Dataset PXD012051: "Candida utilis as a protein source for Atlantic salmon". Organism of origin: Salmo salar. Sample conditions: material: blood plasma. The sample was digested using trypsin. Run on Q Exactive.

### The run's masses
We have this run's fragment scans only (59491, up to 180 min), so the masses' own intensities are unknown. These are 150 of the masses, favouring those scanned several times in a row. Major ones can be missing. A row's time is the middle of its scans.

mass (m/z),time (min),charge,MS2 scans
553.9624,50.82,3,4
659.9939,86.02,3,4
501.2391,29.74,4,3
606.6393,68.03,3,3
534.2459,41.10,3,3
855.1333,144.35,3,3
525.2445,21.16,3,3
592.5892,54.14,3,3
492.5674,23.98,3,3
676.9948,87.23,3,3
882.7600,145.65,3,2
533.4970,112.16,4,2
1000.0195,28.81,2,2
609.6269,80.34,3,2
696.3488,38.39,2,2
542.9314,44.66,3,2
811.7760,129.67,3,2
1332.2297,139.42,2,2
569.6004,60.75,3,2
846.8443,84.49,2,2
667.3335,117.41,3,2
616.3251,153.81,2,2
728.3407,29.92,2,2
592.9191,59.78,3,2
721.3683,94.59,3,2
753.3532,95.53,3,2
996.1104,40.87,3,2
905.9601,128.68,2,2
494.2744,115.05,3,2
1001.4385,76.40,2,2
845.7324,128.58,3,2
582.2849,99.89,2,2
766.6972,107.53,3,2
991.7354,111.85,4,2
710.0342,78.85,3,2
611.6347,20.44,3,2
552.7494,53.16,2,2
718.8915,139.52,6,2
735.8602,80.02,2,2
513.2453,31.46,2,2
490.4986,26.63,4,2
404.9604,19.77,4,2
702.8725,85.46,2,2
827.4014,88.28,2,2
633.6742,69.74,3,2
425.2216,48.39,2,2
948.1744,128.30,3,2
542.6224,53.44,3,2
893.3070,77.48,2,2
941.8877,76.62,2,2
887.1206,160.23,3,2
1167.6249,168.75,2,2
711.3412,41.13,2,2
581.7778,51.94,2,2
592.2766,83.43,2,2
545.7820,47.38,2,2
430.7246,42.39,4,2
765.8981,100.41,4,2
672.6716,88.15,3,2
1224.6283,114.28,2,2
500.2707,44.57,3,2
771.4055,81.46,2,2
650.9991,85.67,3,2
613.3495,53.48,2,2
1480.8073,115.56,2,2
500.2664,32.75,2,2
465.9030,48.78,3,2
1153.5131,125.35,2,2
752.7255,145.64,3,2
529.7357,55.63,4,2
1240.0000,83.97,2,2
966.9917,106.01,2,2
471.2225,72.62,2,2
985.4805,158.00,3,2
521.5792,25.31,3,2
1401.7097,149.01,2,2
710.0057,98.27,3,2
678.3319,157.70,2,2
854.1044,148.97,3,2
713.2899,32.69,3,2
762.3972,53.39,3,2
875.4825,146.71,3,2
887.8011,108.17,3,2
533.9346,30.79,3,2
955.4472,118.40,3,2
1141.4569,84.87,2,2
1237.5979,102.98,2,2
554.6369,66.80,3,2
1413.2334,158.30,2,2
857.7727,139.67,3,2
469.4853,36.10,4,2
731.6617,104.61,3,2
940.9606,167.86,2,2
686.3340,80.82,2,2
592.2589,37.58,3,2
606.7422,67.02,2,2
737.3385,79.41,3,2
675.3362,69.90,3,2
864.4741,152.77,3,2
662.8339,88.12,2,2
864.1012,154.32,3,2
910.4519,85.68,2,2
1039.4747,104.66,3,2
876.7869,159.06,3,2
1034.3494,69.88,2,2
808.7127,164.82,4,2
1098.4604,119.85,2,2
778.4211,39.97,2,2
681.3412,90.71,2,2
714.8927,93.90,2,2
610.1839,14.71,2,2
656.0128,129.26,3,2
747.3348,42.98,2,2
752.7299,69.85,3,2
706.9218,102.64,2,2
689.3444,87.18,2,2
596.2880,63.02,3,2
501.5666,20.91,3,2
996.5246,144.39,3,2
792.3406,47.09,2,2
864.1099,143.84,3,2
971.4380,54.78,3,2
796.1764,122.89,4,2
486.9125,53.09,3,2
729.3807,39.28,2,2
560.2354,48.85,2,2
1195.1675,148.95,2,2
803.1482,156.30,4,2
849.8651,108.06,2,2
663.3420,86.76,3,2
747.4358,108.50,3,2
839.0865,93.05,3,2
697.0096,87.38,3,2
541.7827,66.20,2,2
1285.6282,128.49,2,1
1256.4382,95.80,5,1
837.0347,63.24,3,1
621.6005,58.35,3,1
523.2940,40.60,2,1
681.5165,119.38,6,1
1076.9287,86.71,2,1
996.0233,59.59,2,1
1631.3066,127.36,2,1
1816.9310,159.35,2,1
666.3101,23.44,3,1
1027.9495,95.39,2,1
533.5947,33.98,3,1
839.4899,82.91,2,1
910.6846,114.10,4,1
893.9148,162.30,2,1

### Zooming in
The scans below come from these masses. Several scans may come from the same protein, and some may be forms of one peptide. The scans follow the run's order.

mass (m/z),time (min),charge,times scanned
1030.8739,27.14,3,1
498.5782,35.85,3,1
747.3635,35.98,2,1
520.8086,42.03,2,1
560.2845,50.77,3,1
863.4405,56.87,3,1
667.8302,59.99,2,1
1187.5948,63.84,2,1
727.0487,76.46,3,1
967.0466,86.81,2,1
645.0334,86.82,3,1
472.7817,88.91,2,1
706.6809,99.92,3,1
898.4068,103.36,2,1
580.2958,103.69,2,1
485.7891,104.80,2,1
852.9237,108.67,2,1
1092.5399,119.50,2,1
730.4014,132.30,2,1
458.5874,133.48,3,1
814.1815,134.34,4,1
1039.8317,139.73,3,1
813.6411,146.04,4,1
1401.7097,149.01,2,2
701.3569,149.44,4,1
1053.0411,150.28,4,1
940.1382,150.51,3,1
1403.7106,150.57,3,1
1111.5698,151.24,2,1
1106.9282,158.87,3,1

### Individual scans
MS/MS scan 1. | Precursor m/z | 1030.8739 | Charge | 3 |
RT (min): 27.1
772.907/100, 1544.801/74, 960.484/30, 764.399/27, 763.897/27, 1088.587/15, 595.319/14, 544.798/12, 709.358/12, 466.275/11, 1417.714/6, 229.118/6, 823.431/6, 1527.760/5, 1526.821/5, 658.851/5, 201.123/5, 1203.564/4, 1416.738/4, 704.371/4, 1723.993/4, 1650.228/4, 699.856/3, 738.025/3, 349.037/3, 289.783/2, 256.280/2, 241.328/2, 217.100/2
Leading candidate: no peptide assigned

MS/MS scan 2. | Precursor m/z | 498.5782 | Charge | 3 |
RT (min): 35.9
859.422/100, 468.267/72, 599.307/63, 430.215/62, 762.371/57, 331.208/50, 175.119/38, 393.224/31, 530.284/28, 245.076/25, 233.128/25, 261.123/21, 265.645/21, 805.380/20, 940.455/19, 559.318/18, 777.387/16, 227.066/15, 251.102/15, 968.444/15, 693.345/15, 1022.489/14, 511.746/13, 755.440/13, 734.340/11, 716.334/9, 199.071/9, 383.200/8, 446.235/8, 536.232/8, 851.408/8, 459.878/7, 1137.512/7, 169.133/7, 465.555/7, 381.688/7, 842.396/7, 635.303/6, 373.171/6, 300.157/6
Leading candidate: VKEDYPYMHGVR
Confidence in the match: very strong
Source protein: Alpha-2-macroglobulin (LOC106580937, A0ABM3DLD8)
Ions assigned: 175.119 y1, 331.208 y3, 468.267 y4, 599.307 y5, 300.157 y5^2+, 762.371 y6, 381.688 y6^2+, 859.422 y7, 430.215 y7^2+, 1022.489 y8, 511.746 y8^2+, 1137.512 y9, 465.555 y11^3+, 635.303 b5, 373.171 y6-NH3^2+, 842.396 y7-NH3, 227.066 internal ED-H2O, 233.128 internal YP-CO, 245.076 internal ED, 261.123 internal YP, 536.232 internal KEDY

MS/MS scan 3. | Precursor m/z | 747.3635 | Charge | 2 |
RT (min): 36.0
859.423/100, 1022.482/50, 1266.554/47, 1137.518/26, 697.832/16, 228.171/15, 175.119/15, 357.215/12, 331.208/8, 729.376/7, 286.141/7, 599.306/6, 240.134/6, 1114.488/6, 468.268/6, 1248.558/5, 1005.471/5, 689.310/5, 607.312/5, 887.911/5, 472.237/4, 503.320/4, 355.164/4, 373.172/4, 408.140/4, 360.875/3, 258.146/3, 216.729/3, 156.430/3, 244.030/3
The same neutral mass as scan 2, at another charge and at about the same time. The peaks in common include scan 2's y1, y3, y4, y5, y7, y8 and y9.
Leading candidate: VKEDYPYMHGVR
Confidence in the match: very strong
Source protein: Alpha-2-macroglobulin (LOC106580937, A0ABM3DLD8)
Ions assigned: 175.119 y1, 331.208 y3, 468.268 y4, 599.306 y5, 859.423 y7, 1022.482 y8, 1137.518 y9, 1266.554 y10, 697.832 y11^2+, 228.171 b2, 357.215 b3, 472.237 b4, 373.172 y6-NH3^2+, 1005.471 y8-NH3, 1248.558 y10-H2O, 689.310 y11-NH3^2+, 240.134 internal KE-H2O, 258.146 internal KE, 408.140 internal EDY

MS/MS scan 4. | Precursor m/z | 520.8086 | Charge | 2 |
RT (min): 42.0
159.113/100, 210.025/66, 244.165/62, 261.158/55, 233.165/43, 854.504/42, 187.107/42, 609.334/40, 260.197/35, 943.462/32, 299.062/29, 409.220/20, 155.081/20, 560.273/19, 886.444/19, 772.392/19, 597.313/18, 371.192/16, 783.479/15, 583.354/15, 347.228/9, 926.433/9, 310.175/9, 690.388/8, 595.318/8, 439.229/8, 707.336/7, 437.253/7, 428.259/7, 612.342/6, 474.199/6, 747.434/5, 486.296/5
Leading candidate: SVATVHVSIK
Confidence in the match: very strong
Source protein: Alpha-2-macroglobulin (LOC106580937, A0ABM3DLD8)
Ions assigned: 260.197 y2, 347.228 y3, 583.354 y5, 854.504 y8, 187.107 b2, 595.318 b6, 159.113 a2, 409.220 internal ATVH, 437.253 internal TVHV

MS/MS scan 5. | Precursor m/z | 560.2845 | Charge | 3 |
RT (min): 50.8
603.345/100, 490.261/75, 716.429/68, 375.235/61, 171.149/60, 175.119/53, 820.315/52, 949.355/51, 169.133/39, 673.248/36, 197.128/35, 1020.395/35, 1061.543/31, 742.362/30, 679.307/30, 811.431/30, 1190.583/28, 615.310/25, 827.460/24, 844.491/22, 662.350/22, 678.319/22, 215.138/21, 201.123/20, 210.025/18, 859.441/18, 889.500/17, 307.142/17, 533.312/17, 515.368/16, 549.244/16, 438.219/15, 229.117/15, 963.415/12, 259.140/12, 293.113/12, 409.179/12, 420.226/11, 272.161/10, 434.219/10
Leading candidate: TDKTGC[Carbamidomethyl]ATQIIDVTR
Confidence in the match: strong
Source protein: Alpha-2-macroglobulin (LOC106580937, A0ABM3DLD8)
Ions assigned: 175.119 y1, 375.235 y3, 490.261 y4, 603.345 y5, 716.429 y6, 844.491 y7, 963.415 b9, 259.140 y2-NH3, 827.460 y7-NH3, 409.179 b8-H2O^2+

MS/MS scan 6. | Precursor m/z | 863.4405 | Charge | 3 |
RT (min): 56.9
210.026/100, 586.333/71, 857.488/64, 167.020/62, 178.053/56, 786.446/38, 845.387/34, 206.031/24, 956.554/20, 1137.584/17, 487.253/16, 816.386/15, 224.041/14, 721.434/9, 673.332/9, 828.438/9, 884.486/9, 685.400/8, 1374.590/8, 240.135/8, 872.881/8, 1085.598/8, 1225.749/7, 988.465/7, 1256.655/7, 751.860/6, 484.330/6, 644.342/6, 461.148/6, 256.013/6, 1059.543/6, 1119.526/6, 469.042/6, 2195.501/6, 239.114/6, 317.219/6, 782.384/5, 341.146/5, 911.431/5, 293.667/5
Leading candidate: VSAEALKTEELC[Carbamidomethyl]GNEVATVPEKGR isolated at M+1
Confidence in the match: strong
Source protein: Alpha-2-macroglobulin (LOC106580937, A0ABM3DLD8)
Ions assigned: 586.333 y5, 293.667 y5^2+, 685.400 y6, 786.446 y7, 857.488 y8, 956.554 y9, 1085.598 y10, 1256.655 y12, 751.860 b14^2+, 816.386 b15^2+, 240.135 b3-H2O, 461.148 internal C[Carbamidomethyl]GNE

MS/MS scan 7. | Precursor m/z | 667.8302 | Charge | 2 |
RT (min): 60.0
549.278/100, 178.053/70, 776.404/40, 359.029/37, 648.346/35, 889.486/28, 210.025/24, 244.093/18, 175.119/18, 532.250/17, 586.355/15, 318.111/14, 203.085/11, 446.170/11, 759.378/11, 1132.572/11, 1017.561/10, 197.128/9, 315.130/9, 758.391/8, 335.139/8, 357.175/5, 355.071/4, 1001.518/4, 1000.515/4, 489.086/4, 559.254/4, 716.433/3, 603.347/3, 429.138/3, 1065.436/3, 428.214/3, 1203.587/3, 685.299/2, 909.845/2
Leading candidate: MADQLQVPYNR
Confidence in the match: very strong
Source protein: Multiple inositol polyphosphate phosphatase 1 (LOC106578953, A0A1S3NE73)
Ions assigned: 175.119 y1, 549.278 y4, 648.346 y5, 776.404 y6, 889.486 y7, 1132.572 y9, 203.085 b2, 318.111 b3, 446.170 b4, 559.254 b5, 532.250 y4-NH3, 759.378 y6-NH3, 1000.515 y8-NH3, 197.128 internal VP, 244.093 internal DQ, 315.130 internal ADQ, 357.175 internal DQL, 428.214 internal ADQL, 1001.518 y8-NH3 isotope

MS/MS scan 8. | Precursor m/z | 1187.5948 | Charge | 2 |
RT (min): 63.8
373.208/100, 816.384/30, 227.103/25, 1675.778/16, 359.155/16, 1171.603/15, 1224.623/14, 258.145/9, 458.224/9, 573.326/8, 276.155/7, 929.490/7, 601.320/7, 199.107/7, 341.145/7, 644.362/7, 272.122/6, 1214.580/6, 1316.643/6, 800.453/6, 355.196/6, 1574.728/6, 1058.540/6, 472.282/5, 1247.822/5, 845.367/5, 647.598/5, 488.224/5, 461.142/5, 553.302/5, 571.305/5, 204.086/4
Leading candidate: VSAEALKTEELC[Carbamidomethyl]GNEVATVPEK
Confidence in the match: very strong
Source protein: Alpha-2-macroglobulin (LOC106580937, A0ABM3DLD8)
Ions assigned: 276.155 y2, 373.208 y3, 472.282 y4, 573.326 y5, 644.362 y6, 1316.643 y12, 1574.728 y14, 1675.778 y15, 258.145 b3, 458.224 b5, 571.305 b6, 800.453 b8, 929.490 b9, 1058.540 b10, 1171.603 b11, 816.384 b15^2+, 355.196 y3-H2O, 553.302 b6-H2O, 199.107 internal PE-CO, 227.103 internal PE, 272.122 internal AEA, 359.155 internal SAEA, 461.142 internal C[Carbamidomethyl]GNE

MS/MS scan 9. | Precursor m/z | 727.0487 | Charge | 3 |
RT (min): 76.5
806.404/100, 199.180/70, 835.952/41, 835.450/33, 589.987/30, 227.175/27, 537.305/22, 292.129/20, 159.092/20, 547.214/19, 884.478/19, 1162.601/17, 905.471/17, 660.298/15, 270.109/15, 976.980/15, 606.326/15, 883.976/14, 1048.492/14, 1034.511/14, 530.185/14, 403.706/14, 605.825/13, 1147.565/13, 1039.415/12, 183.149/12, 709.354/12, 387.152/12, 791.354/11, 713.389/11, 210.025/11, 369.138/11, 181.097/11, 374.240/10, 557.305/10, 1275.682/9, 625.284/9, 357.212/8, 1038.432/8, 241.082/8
Leading candidate: LLYQEEQLKEVPGDYNIK
Confidence in the match: very strong
Source protein: Alpha-2-macroglobulin (LOC106580937, A0ABM3DLD8)
Ions assigned: 374.240 y3, 537.305 y4, 709.354 y6, 806.404 y7, 403.706 y7^2+, 905.471 y8, 1034.511 y9, 1162.601 y10, 1275.682 y11, 976.980 y16^2+, 227.175 b2, 357.212 y3-NH3, 199.180 a2, 270.109 internal PGD, 292.129 internal YQ, 369.138 internal QEE-H2O, 387.152 internal QEE, 547.214 internal PGDYN, 660.298 internal PGDYNI

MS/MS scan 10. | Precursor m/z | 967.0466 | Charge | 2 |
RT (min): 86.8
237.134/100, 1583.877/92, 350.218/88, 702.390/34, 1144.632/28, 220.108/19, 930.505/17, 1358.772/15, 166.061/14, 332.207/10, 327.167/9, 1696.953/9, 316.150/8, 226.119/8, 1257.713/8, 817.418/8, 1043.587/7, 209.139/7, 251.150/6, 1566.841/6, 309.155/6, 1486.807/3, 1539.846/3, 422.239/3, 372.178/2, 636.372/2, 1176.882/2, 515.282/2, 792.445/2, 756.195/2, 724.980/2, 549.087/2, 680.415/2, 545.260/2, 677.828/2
Leading candidate: VHLPQTITILDNQATLR
Confidence in the match: very strong
Source protein: Alpha-2-macroglobulin (LOC106580937, A0ABM3DLD8)
Ions assigned: 702.390 y6, 817.418 y7, 930.505 y8, 1043.587 y9, 1144.632 y10, 1257.713 y11, 1358.772 y12, 1486.807 y13, 1583.877 y14, 792.445 y14^2+, 1696.953 y15, 237.134 b2, 350.218 b3, 1566.841 y14-NH3, 332.207 b3-H2O, 209.139 a2, 226.119 internal PQ, 251.150 internal HL, 309.155 internal PQT-H2O, 327.167 internal PQT

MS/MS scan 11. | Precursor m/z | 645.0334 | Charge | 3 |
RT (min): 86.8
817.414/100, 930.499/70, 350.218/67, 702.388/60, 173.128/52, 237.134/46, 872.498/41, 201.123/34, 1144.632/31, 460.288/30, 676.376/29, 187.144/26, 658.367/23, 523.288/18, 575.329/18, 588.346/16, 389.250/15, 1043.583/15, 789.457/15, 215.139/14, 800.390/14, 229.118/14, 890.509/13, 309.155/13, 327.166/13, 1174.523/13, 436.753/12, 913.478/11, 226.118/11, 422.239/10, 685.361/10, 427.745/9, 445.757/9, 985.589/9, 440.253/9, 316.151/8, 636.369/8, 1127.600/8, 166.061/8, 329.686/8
The same neutral mass as scan 10, at another charge and at about the same time. The peaks in common include that scan's b2, b3, y6, y7, y8, y9 and y10.
Leading candidate: VHLPQTITILDNQATLR
Confidence in the match: very strong
Source protein: Alpha-2-macroglobulin (LOC106580937, A0ABM3DLD8)
Ions assigned: 389.250 y3, 460.288 y4, 588.346 y5, 702.388 y6, 817.414 y7, 930.499 y8, 1043.583 y9, 1144.632 y10, 237.134 b2, 350.218 b3, 575.329 b5, 676.376 b6, 789.457 b7, 890.509 b8, 445.757 b8^2+, 685.361 y6-NH3, 800.390 y7-NH3, 913.478 y8-NH3, 1127.600 y10-NH3, 658.367 b6-H2O, 329.686 b6-H2O^2+, 872.498 b8-H2O, 436.753 b8-H2O^2+, 985.589 b9-H2O, 187.144 internal TI-CO, 201.123 internal LD-CO, 215.139 internal TI, 226.118 internal PQ, 229.118 internal LD, 309.155 internal PQT-H2O, 327.166 internal PQT, 440.253 internal LPQT

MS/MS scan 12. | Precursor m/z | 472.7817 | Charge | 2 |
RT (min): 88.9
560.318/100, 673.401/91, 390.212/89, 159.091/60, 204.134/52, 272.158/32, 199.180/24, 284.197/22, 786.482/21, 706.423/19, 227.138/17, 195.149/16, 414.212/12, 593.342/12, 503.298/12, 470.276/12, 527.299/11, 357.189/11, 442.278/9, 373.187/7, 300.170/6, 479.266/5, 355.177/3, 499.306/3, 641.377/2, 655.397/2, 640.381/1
Leading candidate: SAILGLWGK
Confidence in the match: very strong
Source protein: a variant or close relative of Hemoglobin subunit beta (hbb, Q91473)
Ions assigned: 204.134 y2, 390.212 y3, 503.298 y4, 560.318 y5, 673.401 y6, 786.482 y7, 272.158 b3, 373.187 y3-NH3, 284.197 internal ILG, 300.170 internal LW, 357.189 internal GLW, 414.212 internal GLWG, 470.276 internal LGLW, 159.091 immonium W

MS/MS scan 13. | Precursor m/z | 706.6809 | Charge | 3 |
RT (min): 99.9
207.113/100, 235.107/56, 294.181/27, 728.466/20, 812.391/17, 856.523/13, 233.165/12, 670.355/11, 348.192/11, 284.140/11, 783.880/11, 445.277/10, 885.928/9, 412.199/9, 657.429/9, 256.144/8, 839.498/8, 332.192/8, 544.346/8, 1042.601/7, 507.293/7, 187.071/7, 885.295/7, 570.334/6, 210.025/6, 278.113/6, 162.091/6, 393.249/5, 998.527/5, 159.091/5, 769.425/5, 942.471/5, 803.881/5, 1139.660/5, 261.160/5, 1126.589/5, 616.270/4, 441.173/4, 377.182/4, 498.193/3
Leading candidate: SFLFGPNNDKNDVYNVFK
Confidence in the match: very strong
Source protein: Alpha-2-macroglobulin (LOC106580937, A0ABM3DLD8)
Ions assigned: 294.181 y2, 393.249 y3, 507.293 y4, 670.355 y5, 769.425 y6, 1126.589 y9, 783.880 y13^2+, 812.391 y14^2+, 885.928 y15^2+, 942.471 y16^2+, 235.107 b2, 348.192 b3, 803.881 y14-NH3^2+, 207.113 a2, 233.165 internal FL-CO, 261.160 internal FL, 278.113 internal YN, 377.182 internal VYN, 441.173 internal PNND
Another precursor seems to contribute: GESPWQALVLNAK, 2+, precursor 706.88. Ions: 187.071 b2, 332.192 y3, 445.277 y4, 544.346 y5, 657.429 y6, 728.466 y7, 856.523 y8, 1042.601 y9, 1139.660 y10

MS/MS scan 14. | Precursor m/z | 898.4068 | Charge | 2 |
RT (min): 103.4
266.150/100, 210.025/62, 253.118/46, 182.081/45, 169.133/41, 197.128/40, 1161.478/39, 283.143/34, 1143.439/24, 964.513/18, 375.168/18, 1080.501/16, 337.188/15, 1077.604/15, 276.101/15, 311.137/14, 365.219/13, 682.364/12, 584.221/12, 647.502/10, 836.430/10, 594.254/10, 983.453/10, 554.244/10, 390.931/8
Leading candidate: GSMVQDDEIDAPVSVAY
Confidence in the match: strong
Source protein: Alpha-2-macroglobulin (LOC106580937, A0ABM3DLD8)
Ions assigned: 182.081 y1, 253.118 y2, 276.101 b3, 375.168 b4, 1161.478 b11

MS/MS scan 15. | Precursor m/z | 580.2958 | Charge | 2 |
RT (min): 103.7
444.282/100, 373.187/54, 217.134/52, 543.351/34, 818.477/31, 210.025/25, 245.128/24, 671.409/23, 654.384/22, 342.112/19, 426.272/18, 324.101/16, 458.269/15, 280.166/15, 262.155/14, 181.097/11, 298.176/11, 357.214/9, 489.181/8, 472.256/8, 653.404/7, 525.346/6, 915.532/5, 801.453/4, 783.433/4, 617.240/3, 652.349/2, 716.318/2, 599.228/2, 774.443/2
Leading candidate: C[Pyro-carbamidomethyl]TPFQVPTVK
Confidence in the match: moderate
Source protein: Alpha-2-macroglobulin (LOC106580937, A0ABM3DLD8), if the peptide is right
Ions assigned: 444.282 y4, 543.351 y5, 671.409 y6, 818.477 y7, 915.532 y8, 458.269 y8^2+, 342.112 b3, 489.181 b4, 617.240 b5, 426.272 y4-H2O, 653.404 y6-H2O, 654.384 y6-NH3, 801.453 y7-NH3, 324.101 b3-H2O, 599.228 b5-H2O, 217.134 internal PF-CO, 245.128 internal PF, 280.166 internal VPT-H2O, 298.176 internal VPT, 373.187 internal PFQ, 472.256 internal PFQV

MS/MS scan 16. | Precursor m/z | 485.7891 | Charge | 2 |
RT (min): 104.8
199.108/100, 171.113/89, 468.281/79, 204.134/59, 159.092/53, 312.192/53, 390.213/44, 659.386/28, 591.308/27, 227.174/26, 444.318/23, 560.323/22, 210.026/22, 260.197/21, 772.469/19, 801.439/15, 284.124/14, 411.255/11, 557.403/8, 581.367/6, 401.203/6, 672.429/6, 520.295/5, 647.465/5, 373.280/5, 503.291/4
Against scan 12, this peptide measures about 26.01 Da heavier. Recurring here: scan 12's y2, y3, y4 and y5.
Leading candidate: [Delta:H(2)C(2)]-SAILGLWGK
Confidence in the match: strong
Source protein: a variant or close relative of Hemoglobin subunit beta (hbb, Q91473)
Ions assigned: 204.134 y2, 390.213 y3, 503.291 y4, 560.323 y5, 411.255 b4, 468.281 b5, 581.367 b6, 159.092 immonium W

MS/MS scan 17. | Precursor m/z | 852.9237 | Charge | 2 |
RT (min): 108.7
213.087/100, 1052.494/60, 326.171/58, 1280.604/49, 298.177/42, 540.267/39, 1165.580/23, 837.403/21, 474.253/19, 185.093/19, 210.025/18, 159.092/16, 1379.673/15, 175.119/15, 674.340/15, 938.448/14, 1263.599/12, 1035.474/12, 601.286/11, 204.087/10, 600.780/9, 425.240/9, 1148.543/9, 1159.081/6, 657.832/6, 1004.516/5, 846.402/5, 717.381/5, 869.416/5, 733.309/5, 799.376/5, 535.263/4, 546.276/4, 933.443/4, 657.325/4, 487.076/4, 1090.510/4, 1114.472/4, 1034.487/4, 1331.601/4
Leading candidate: no reliable match

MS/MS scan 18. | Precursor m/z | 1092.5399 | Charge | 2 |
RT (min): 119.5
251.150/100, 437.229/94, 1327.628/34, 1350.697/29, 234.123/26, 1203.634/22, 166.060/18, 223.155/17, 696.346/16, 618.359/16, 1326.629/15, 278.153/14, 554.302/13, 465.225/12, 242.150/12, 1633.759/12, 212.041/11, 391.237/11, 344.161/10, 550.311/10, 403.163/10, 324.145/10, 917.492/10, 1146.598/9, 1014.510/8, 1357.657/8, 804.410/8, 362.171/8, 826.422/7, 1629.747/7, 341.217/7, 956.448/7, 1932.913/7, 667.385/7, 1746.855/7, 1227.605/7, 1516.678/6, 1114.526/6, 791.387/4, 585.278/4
Leading candidate: LHWLFESSNIC[Carbamidomethyl]ELYLMK isolated at M+1
Confidence in the match: very strong
Source protein: Alpha-2-macroglobulin (LOC106580937, A0ABM3DLD8)
Ions assigned: 278.153 y2, 391.237 y3, 554.302 y4, 667.385 y5, 956.448 y7, 1357.657 y11, 1633.759 y13, 1746.855 y14, 1932.913 y15, 251.150 b2, 437.229 b3, 550.311 b4, 826.422 b6, 1114.526 b9, 1227.605 b10, 1516.678 b12, 1629.747 b13, 223.155 a2, 324.145 internal HW, 403.163 internal IC[Carbamidomethyl]E

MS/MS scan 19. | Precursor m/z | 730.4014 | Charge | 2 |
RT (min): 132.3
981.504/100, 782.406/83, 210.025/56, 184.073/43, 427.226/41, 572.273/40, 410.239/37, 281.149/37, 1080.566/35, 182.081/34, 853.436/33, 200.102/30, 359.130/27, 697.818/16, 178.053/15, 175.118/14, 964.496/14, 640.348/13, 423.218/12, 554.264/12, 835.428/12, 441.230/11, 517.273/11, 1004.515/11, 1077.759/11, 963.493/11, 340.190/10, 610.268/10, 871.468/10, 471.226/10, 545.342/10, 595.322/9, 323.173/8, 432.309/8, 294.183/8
Leading candidate: MPELTPLAQVVVY
Confidence in the match: very strong
Source protein: Alpha-2-macroglobulin (LOC106580937, A0ABM3DLD8)
Ions assigned: 182.081 y1, 281.149 y2, 471.226 b4, 572.273 b5, 782.406 b7, 981.504 b9, 1080.566 b10, 554.264 b5-H2O, 835.428 b8-H2O, 963.493 b9-H2O, 200.102 internal AQ, 410.239 internal PLAQ, 441.230 internal PELT

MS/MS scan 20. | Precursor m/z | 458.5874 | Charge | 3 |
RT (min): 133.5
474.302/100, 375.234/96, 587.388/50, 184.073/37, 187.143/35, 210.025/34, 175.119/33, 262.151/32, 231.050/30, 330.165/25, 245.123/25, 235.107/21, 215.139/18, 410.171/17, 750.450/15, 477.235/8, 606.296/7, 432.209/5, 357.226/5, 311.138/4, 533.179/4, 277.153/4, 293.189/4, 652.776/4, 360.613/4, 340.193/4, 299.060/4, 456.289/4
Leading candidate: TLDFFYLVISR
Confidence in the match: very strong
Source protein: Alpha-2-macroglobulin (LOC106580937, A0ABM3DLD8)
Ions assigned: 175.119 y1, 262.151 y2, 375.234 y3, 474.302 y4, 587.388 y5, 750.450 y6, 215.139 b2, 330.165 b3, 477.235 b4, 245.123 y2-NH3, 357.226 y3-H2O, 456.289 y4-H2O, 606.296 b5-H2O, 187.143 a2, 277.153 internal YL, 311.138 internal FY, 410.171 internal DFF

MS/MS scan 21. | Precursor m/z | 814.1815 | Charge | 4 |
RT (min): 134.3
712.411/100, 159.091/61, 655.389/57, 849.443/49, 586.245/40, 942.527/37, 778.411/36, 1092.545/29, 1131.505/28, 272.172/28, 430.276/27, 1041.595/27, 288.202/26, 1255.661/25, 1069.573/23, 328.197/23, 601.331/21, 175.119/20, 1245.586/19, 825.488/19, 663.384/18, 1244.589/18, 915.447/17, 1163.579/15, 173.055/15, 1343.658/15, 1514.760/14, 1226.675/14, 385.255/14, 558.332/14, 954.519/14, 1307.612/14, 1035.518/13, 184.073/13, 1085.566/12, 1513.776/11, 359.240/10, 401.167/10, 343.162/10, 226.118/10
Leading candidate: VDWTDAERSAIVGLWGKISVDEIGPQALAR isolated at M+1
Confidence in the match: strong
Source protein: Hemoglobin subunit beta (hbb, Q91473) (or a close relative)
Ions assigned: 175.119 y1, 359.240 y3, 430.276 y4, 558.332 y5, 655.389 y6, 328.197 y6^2+, 712.411 y7, 825.488 y8, 1069.573 y10, 1255.661 y12, 1131.505 b10, 1244.589 b11, 1343.658 b12, 1513.776 b14, 226.118 internal PQ, 159.091 immonium W, 1245.586 b11 isotope

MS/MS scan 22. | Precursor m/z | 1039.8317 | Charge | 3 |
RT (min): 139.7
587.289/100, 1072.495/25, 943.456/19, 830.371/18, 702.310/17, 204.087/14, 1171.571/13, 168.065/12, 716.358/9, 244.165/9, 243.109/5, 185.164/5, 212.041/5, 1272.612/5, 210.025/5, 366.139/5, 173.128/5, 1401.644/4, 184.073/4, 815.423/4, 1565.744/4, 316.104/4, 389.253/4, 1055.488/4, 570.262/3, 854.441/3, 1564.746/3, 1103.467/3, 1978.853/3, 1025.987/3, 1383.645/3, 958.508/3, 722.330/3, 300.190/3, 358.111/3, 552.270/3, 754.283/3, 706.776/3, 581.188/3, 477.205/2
Leading candidate: IVSLDASFLSFNQMYETVELQDPNSNR
Confidence in the match: strong
Source protein: Alpha-2-macroglobulin (LOC106580937, A0ABM3DLD8)
Ions assigned: 587.289 y5, 702.310 y6, 830.371 y7, 943.456 y8, 1072.495 y9, 1171.571 y10, 1272.612 y11, 1401.644 y12, 300.190 b3, 570.262 y5-NH3, 1383.645 y12-H2O, 815.423 b8-H2O, 185.164 a2, 243.109 internal NQ, 477.205 internal SFNQ

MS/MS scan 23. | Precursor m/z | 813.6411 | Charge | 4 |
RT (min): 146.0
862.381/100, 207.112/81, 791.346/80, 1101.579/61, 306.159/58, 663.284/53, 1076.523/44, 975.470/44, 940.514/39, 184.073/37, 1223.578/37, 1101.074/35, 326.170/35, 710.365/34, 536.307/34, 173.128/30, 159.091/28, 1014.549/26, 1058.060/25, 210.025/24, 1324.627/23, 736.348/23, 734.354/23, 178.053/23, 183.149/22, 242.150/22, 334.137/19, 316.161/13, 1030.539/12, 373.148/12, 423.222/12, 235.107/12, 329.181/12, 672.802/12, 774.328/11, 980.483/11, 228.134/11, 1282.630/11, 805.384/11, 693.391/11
Leading candidate: AAVSDQLDNTYTTALLSYTFTLAQNQDMR
Confidence in the match: strong
Source protein: Alpha-2-macroglobulin (LOC106580937, A0ABM3DLD8)
Ions assigned: 306.159 y2, 663.284 y5, 791.346 y6, 862.381 y7, 975.470 y8, 1076.523 y9, 1223.578 y10, 1324.627 y11, 242.150 b3, 329.181 b4, 774.328 y6-NH3

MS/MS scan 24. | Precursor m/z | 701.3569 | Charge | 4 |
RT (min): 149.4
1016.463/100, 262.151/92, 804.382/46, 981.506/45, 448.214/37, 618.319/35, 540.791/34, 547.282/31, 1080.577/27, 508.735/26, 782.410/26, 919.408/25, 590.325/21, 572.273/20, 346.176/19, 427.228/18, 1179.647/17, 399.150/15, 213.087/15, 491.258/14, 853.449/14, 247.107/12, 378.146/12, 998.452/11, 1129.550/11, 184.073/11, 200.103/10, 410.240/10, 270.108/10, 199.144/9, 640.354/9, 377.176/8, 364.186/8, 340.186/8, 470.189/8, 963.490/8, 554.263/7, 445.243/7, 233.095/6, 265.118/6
Relative to scan 19, the neutral mass is about 1342.61 Da heavier. The peaks in common include scan 19's b5, b7, b9 and b10.
Leading candidate: MPELTPLAQVVVYTMLPDGEAVADSR
Confidence in the match: strong
Source protein: Alpha-2-macroglobulin (LOC106580937, A0ABM3DLD8)
Ions assigned: 262.151 y2, 377.176 y3, 448.214 y4, 547.282 y5, 618.319 y6, 804.382 y8, 919.408 y9, 1016.463 y10, 508.735 y10^2+, 1129.550 y11, 572.273 b5, 782.410 b7, 853.449 b8, 981.506 b9, 1080.577 b10, 1179.647 b11, 998.452 y10-H2O, 554.263 b5-H2O, 963.490 b9-H2O, 199.144 internal VV, 200.103 internal AQ, 213.087 internal PD, 233.095 internal TM, 247.107 internal YT-H2O, 265.118 internal YT, 270.108 internal PDG, 340.186 internal PEL, 346.176 internal TML, 364.186 internal VYT, 399.150 internal PDGE, 410.240 internal PLAQ, 470.189 internal PDGEA

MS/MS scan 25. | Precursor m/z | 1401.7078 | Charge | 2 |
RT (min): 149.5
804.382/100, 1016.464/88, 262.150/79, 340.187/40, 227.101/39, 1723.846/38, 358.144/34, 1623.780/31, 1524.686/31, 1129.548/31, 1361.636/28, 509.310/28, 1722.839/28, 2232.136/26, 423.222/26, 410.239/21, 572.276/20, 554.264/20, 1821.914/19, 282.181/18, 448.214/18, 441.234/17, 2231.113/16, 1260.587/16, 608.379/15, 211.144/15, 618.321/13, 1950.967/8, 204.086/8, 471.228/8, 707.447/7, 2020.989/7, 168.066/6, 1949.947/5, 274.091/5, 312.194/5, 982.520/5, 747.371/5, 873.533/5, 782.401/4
Same neutral mass as scan 24, in a different charge state and at about the same time. Recurring here: scan 24's b5, b7, y2, y4, y6, y8, y10 and y11.
Leading candidate: MPELTPLAQVVVYTMLPDGEAVADSR
Confidence in the match: very strong
Source protein: Alpha-2-macroglobulin (LOC106580937, A0ABM3DLD8)
Ions assigned: 262.150 y2, 448.214 y4, 618.321 y6, 747.371 y7, 804.382 y8, 1016.464 y10, 1129.548 y11, 1260.587 y12, 1361.636 y13, 1524.686 y14, 1623.780 y15, 1722.839 y16, 1821.914 y17, 1949.947 y18, 2020.989 y19, 2231.113 y21, 358.144 b3, 471.228 b4, 572.276 b5, 782.401 b7, 554.264 b5-H2O, 211.144 internal PL, 227.101 internal PE, 282.181 internal PLA, 312.194 internal LTP, 340.187 internal PEL, 410.239 internal PLAQ, 441.234 internal PELT, 509.310 internal PLAQV, 608.379 internal PLAQVV, 1723.846 y16 isotope

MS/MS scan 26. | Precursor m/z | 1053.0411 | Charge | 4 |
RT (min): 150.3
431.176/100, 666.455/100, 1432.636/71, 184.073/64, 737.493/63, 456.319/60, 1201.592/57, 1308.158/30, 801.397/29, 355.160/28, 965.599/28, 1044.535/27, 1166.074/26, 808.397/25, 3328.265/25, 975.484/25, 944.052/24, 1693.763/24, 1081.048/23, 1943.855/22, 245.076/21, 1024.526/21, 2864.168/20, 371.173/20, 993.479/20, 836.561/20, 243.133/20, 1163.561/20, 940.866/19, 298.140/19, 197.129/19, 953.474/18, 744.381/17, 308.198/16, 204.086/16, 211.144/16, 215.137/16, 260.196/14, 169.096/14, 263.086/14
Leading candidate: LSGYSYRVEDFDPYPC[Carbamidomethyl]LPYPPIIEEELEVAPLPVLK isolated at M+1
Confidence in the match: weak
Source protein: Alpha-2-macroglobulin (LOC106580937, A0ABM3DLD8), if the peptide is right
Ions assigned: 260.196 y2, 456.319 y4, 666.455 y6, 737.493 y7, 836.561 y8, 965.599 y9, 1432.636 b12, 308.198 internal PPI, 371.173 internal PC[Carbamidomethyl]L

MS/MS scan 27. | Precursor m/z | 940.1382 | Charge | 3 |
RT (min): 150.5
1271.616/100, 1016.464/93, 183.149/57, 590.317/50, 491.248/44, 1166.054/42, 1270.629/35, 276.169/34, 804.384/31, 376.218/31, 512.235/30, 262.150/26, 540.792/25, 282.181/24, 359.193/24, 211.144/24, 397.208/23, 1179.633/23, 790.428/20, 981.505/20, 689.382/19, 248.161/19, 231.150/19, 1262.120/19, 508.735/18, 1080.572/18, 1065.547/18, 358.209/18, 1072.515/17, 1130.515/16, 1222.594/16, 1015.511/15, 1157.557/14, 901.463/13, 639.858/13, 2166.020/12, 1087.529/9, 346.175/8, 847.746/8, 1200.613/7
Relative to scan 25, this peptide measures about 15.99 Da heavier. Recurring here: that scan's y2, y8 and y10.
Leading candidate: MPELTPLAQVVVYTM[Oxidation]LPDGEAVADSR
Confidence in the match: weak
Source protein: Alpha-2-macroglobulin (LOC106580937, A0ABM3DLD8), if the peptide is right
Ions assigned: 262.150 y2, 804.384 y8, 1016.464 y10, 508.735 y10^2+, 981.505 b9, 1080.572 b10, 1179.633 b11, 282.181 internal PLA

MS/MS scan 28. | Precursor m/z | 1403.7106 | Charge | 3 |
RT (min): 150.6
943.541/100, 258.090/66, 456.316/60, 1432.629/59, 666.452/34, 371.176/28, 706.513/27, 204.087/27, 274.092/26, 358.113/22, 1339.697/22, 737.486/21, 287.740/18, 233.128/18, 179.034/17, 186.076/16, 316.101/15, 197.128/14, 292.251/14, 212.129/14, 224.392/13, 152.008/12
Leading candidate: LSGYSYRVEDFDPYPC[Carbamidomethyl]LPYPPIIEEELEVAPLPVLK isolated at M+1
Confidence in the match: weak
Source protein: Alpha-2-macroglobulin (LOC106580937, A0ABM3DLD8), if the peptide is right
Ions assigned: 456.316 y4, 666.452 y6, 737.486 y7, 943.541 y17^2+, 1432.629 b12, 197.128 internal PV, 258.090 internal PC[Carbamidomethyl]

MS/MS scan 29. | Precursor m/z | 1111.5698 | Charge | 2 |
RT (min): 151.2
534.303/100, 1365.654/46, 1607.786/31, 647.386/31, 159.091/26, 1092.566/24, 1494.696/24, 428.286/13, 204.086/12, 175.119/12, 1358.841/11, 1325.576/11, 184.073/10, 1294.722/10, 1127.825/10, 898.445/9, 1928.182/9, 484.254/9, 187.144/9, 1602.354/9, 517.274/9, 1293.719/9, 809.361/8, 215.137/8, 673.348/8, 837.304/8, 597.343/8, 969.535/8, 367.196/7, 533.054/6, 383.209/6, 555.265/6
Leading candidate: TLWTILEGTDQMWLPVYR
Confidence in the match: strong
Source protein: a variant or close relative of Phosphoglycerate mutase (LOC100194644, B5DGT9)
Ions assigned: 175.119 y1, 534.303 y4, 647.386 y5, 1092.566 y8, 1365.654 y11, 1494.696 y12, 1607.786 y13, 215.137 b2, 517.274 y4-NH3, 383.209 b3-H2O, 484.254 b4-H2O, 597.343 b5-H2O, 187.144 a2, 159.091 immonium W

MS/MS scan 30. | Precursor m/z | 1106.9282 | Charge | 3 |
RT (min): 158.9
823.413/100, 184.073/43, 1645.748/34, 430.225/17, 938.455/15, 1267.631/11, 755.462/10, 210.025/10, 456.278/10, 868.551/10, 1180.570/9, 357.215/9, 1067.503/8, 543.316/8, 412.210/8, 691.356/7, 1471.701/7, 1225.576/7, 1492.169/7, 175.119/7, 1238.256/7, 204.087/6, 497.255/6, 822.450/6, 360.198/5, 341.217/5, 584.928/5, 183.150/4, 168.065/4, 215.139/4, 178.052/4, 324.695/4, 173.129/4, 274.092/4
Leading candidate: SVKDLVLLLFETALLSSGFTLDDPQTHSNR isolated at M+2
Confidence in the match: very weak
Alternatives: SVKDLVILLFETALLSSGFTLDDPQTHSNR isolated at M+2, very weak
Source protein: Heat shock protein 90-alpha 1 (HS90A, C0HAB6), if the peptide is right
Ions assigned for the first candidate: 175.119 y1, 430.225 b4, 543.316 b5, 755.462 b7, 868.551 b8

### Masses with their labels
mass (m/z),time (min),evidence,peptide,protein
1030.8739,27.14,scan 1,not assigned,-
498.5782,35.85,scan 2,VKEDYPYMHGVR,Alpha-2-macroglobulin (A0ABM3DLD8)
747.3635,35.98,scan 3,VKEDYPYMHGVR,Alpha-2-macroglobulin (A0ABM3DLD8)
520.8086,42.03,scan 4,SVATVHVSIK,Alpha-2-macroglobulin (A0ABM3DLD8)
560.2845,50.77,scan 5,TDKTGC[Carbamidomethyl]ATQIIDVTR,Alpha-2-macroglobulin (A0ABM3DLD8)
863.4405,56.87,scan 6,VSAEALKTEELC[Carbamidomethyl]GNEVATVPEKGR isolated at M+1,Alpha-2-macroglobulin (A0ABM3DLD8)
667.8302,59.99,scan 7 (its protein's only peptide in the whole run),MADQLQVPYNR,Multiple inositol polyphosphate phosphatase 1 (A0A1S3NE73) (rests on one peptide)
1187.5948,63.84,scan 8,VSAEALKTEELC[Carbamidomethyl]GNEVATVPEK,Alpha-2-macroglobulin (A0ABM3DLD8)
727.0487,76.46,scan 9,LLYQEEQLKEVPGDYNIK,Alpha-2-macroglobulin (A0ABM3DLD8)
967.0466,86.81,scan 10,VHLPQTITILDNQATLR,Alpha-2-macroglobulin (A0ABM3DLD8)
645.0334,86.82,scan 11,VHLPQTITILDNQATLR,Alpha-2-macroglobulin (A0ABM3DLD8)
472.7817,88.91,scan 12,SAILGLWGK,a variant or close relative of hbb
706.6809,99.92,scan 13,SFLFGPNNDKNDVYNVFK,Alpha-2-macroglobulin (A0ABM3DLD8)
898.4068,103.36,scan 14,GSMVQDDEIDAPVSVAY,Alpha-2-macroglobulin (A0ABM3DLD8)
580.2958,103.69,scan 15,C[Pyro-carbamidomethyl]TPFQVPTVK (uncertain),"Alpha-2-macroglobulin (A0ABM3DLD8), if the peptide is right"
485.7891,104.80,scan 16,[Delta:H(2)C(2)]-SAILGLWGK,a variant or close relative of hbb
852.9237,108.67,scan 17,not assigned,-
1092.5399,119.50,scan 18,LHWLFESSNIC[Carbamidomethyl]ELYLMK isolated at M+1,Alpha-2-macroglobulin (A0ABM3DLD8)
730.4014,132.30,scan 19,MPELTPLAQVVVY,Alpha-2-macroglobulin (A0ABM3DLD8)
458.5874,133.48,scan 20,TLDFFYLVISR,Alpha-2-macroglobulin (A0ABM3DLD8)
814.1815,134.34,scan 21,VDWTDAERSAIVGLWGKISVDEIGPQALAR isolated at M+1,hbb (or a close relative)
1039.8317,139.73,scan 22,IVSLDASFLSFNQMYETVELQDPNSNR,Alpha-2-macroglobulin (A0ABM3DLD8)
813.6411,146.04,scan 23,AAVSDQLDNTYTTALLSYTFTLAQNQDMR,Alpha-2-macroglobulin (A0ABM3DLD8)
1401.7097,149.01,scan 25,MPELTPLAQVVVYTMLPDGEAVADSR,Alpha-2-macroglobulin (A0ABM3DLD8)
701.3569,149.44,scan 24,MPELTPLAQVVVYTMLPDGEAVADSR,Alpha-2-macroglobulin (A0ABM3DLD8)
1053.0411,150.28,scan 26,LSGYSYRVEDFDPYPC[Carbamidomethyl]LPYPPIIEEELEVAPLPVLK isolated at M+1 (uncertain),"Alpha-2-macroglobulin (A0ABM3DLD8), if the peptide is right"
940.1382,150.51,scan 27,MPELTPLAQVVVYTM[Oxidation]LPDGEAVADSR (uncertain),"Alpha-2-macroglobulin (A0ABM3DLD8), if the peptide is right"
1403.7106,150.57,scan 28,LSGYSYRVEDFDPYPC[Carbamidomethyl]LPYPPIIEEELEVAPLPVLK isolated at M+1 (uncertain),"Alpha-2-macroglobulin (A0ABM3DLD8), if the peptide is right"
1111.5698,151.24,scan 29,TLWTILEGTDQMWLPVYR,a variant or close relative of Phosphoglycerate mutase (B5DGT9)
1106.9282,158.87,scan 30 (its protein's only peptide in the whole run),SVKDLVLLLFETALLSSGFTLDDPQTHSNR isolated at M+2 (only a guess),"HS90A, if the peptide is right (rests on one peptide)"

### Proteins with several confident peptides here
- Scans 2, 3, 4, 5, 6, 8, 9, 10, 11, 13, 14, 18, 19, 20, 22, 23, 24 and 25: 15 peptides of Alpha-2-macroglobulin (LOC106580937, A0ABM3DLD8). These scans cover residues 98-107, 147-173, 232-248, 274-305, 426-437, 493-503, 533-558, 681-698, 725-741, 899-922, 1155-1183 and 1308-1325 of its 1519 residues. Scans 15, 26, 27 and 28 may belong here too.
- Scans 12, 16 and 21: 2 peptides of Hemoglobin subunit beta (hbb, Q91473) or of its close relatives.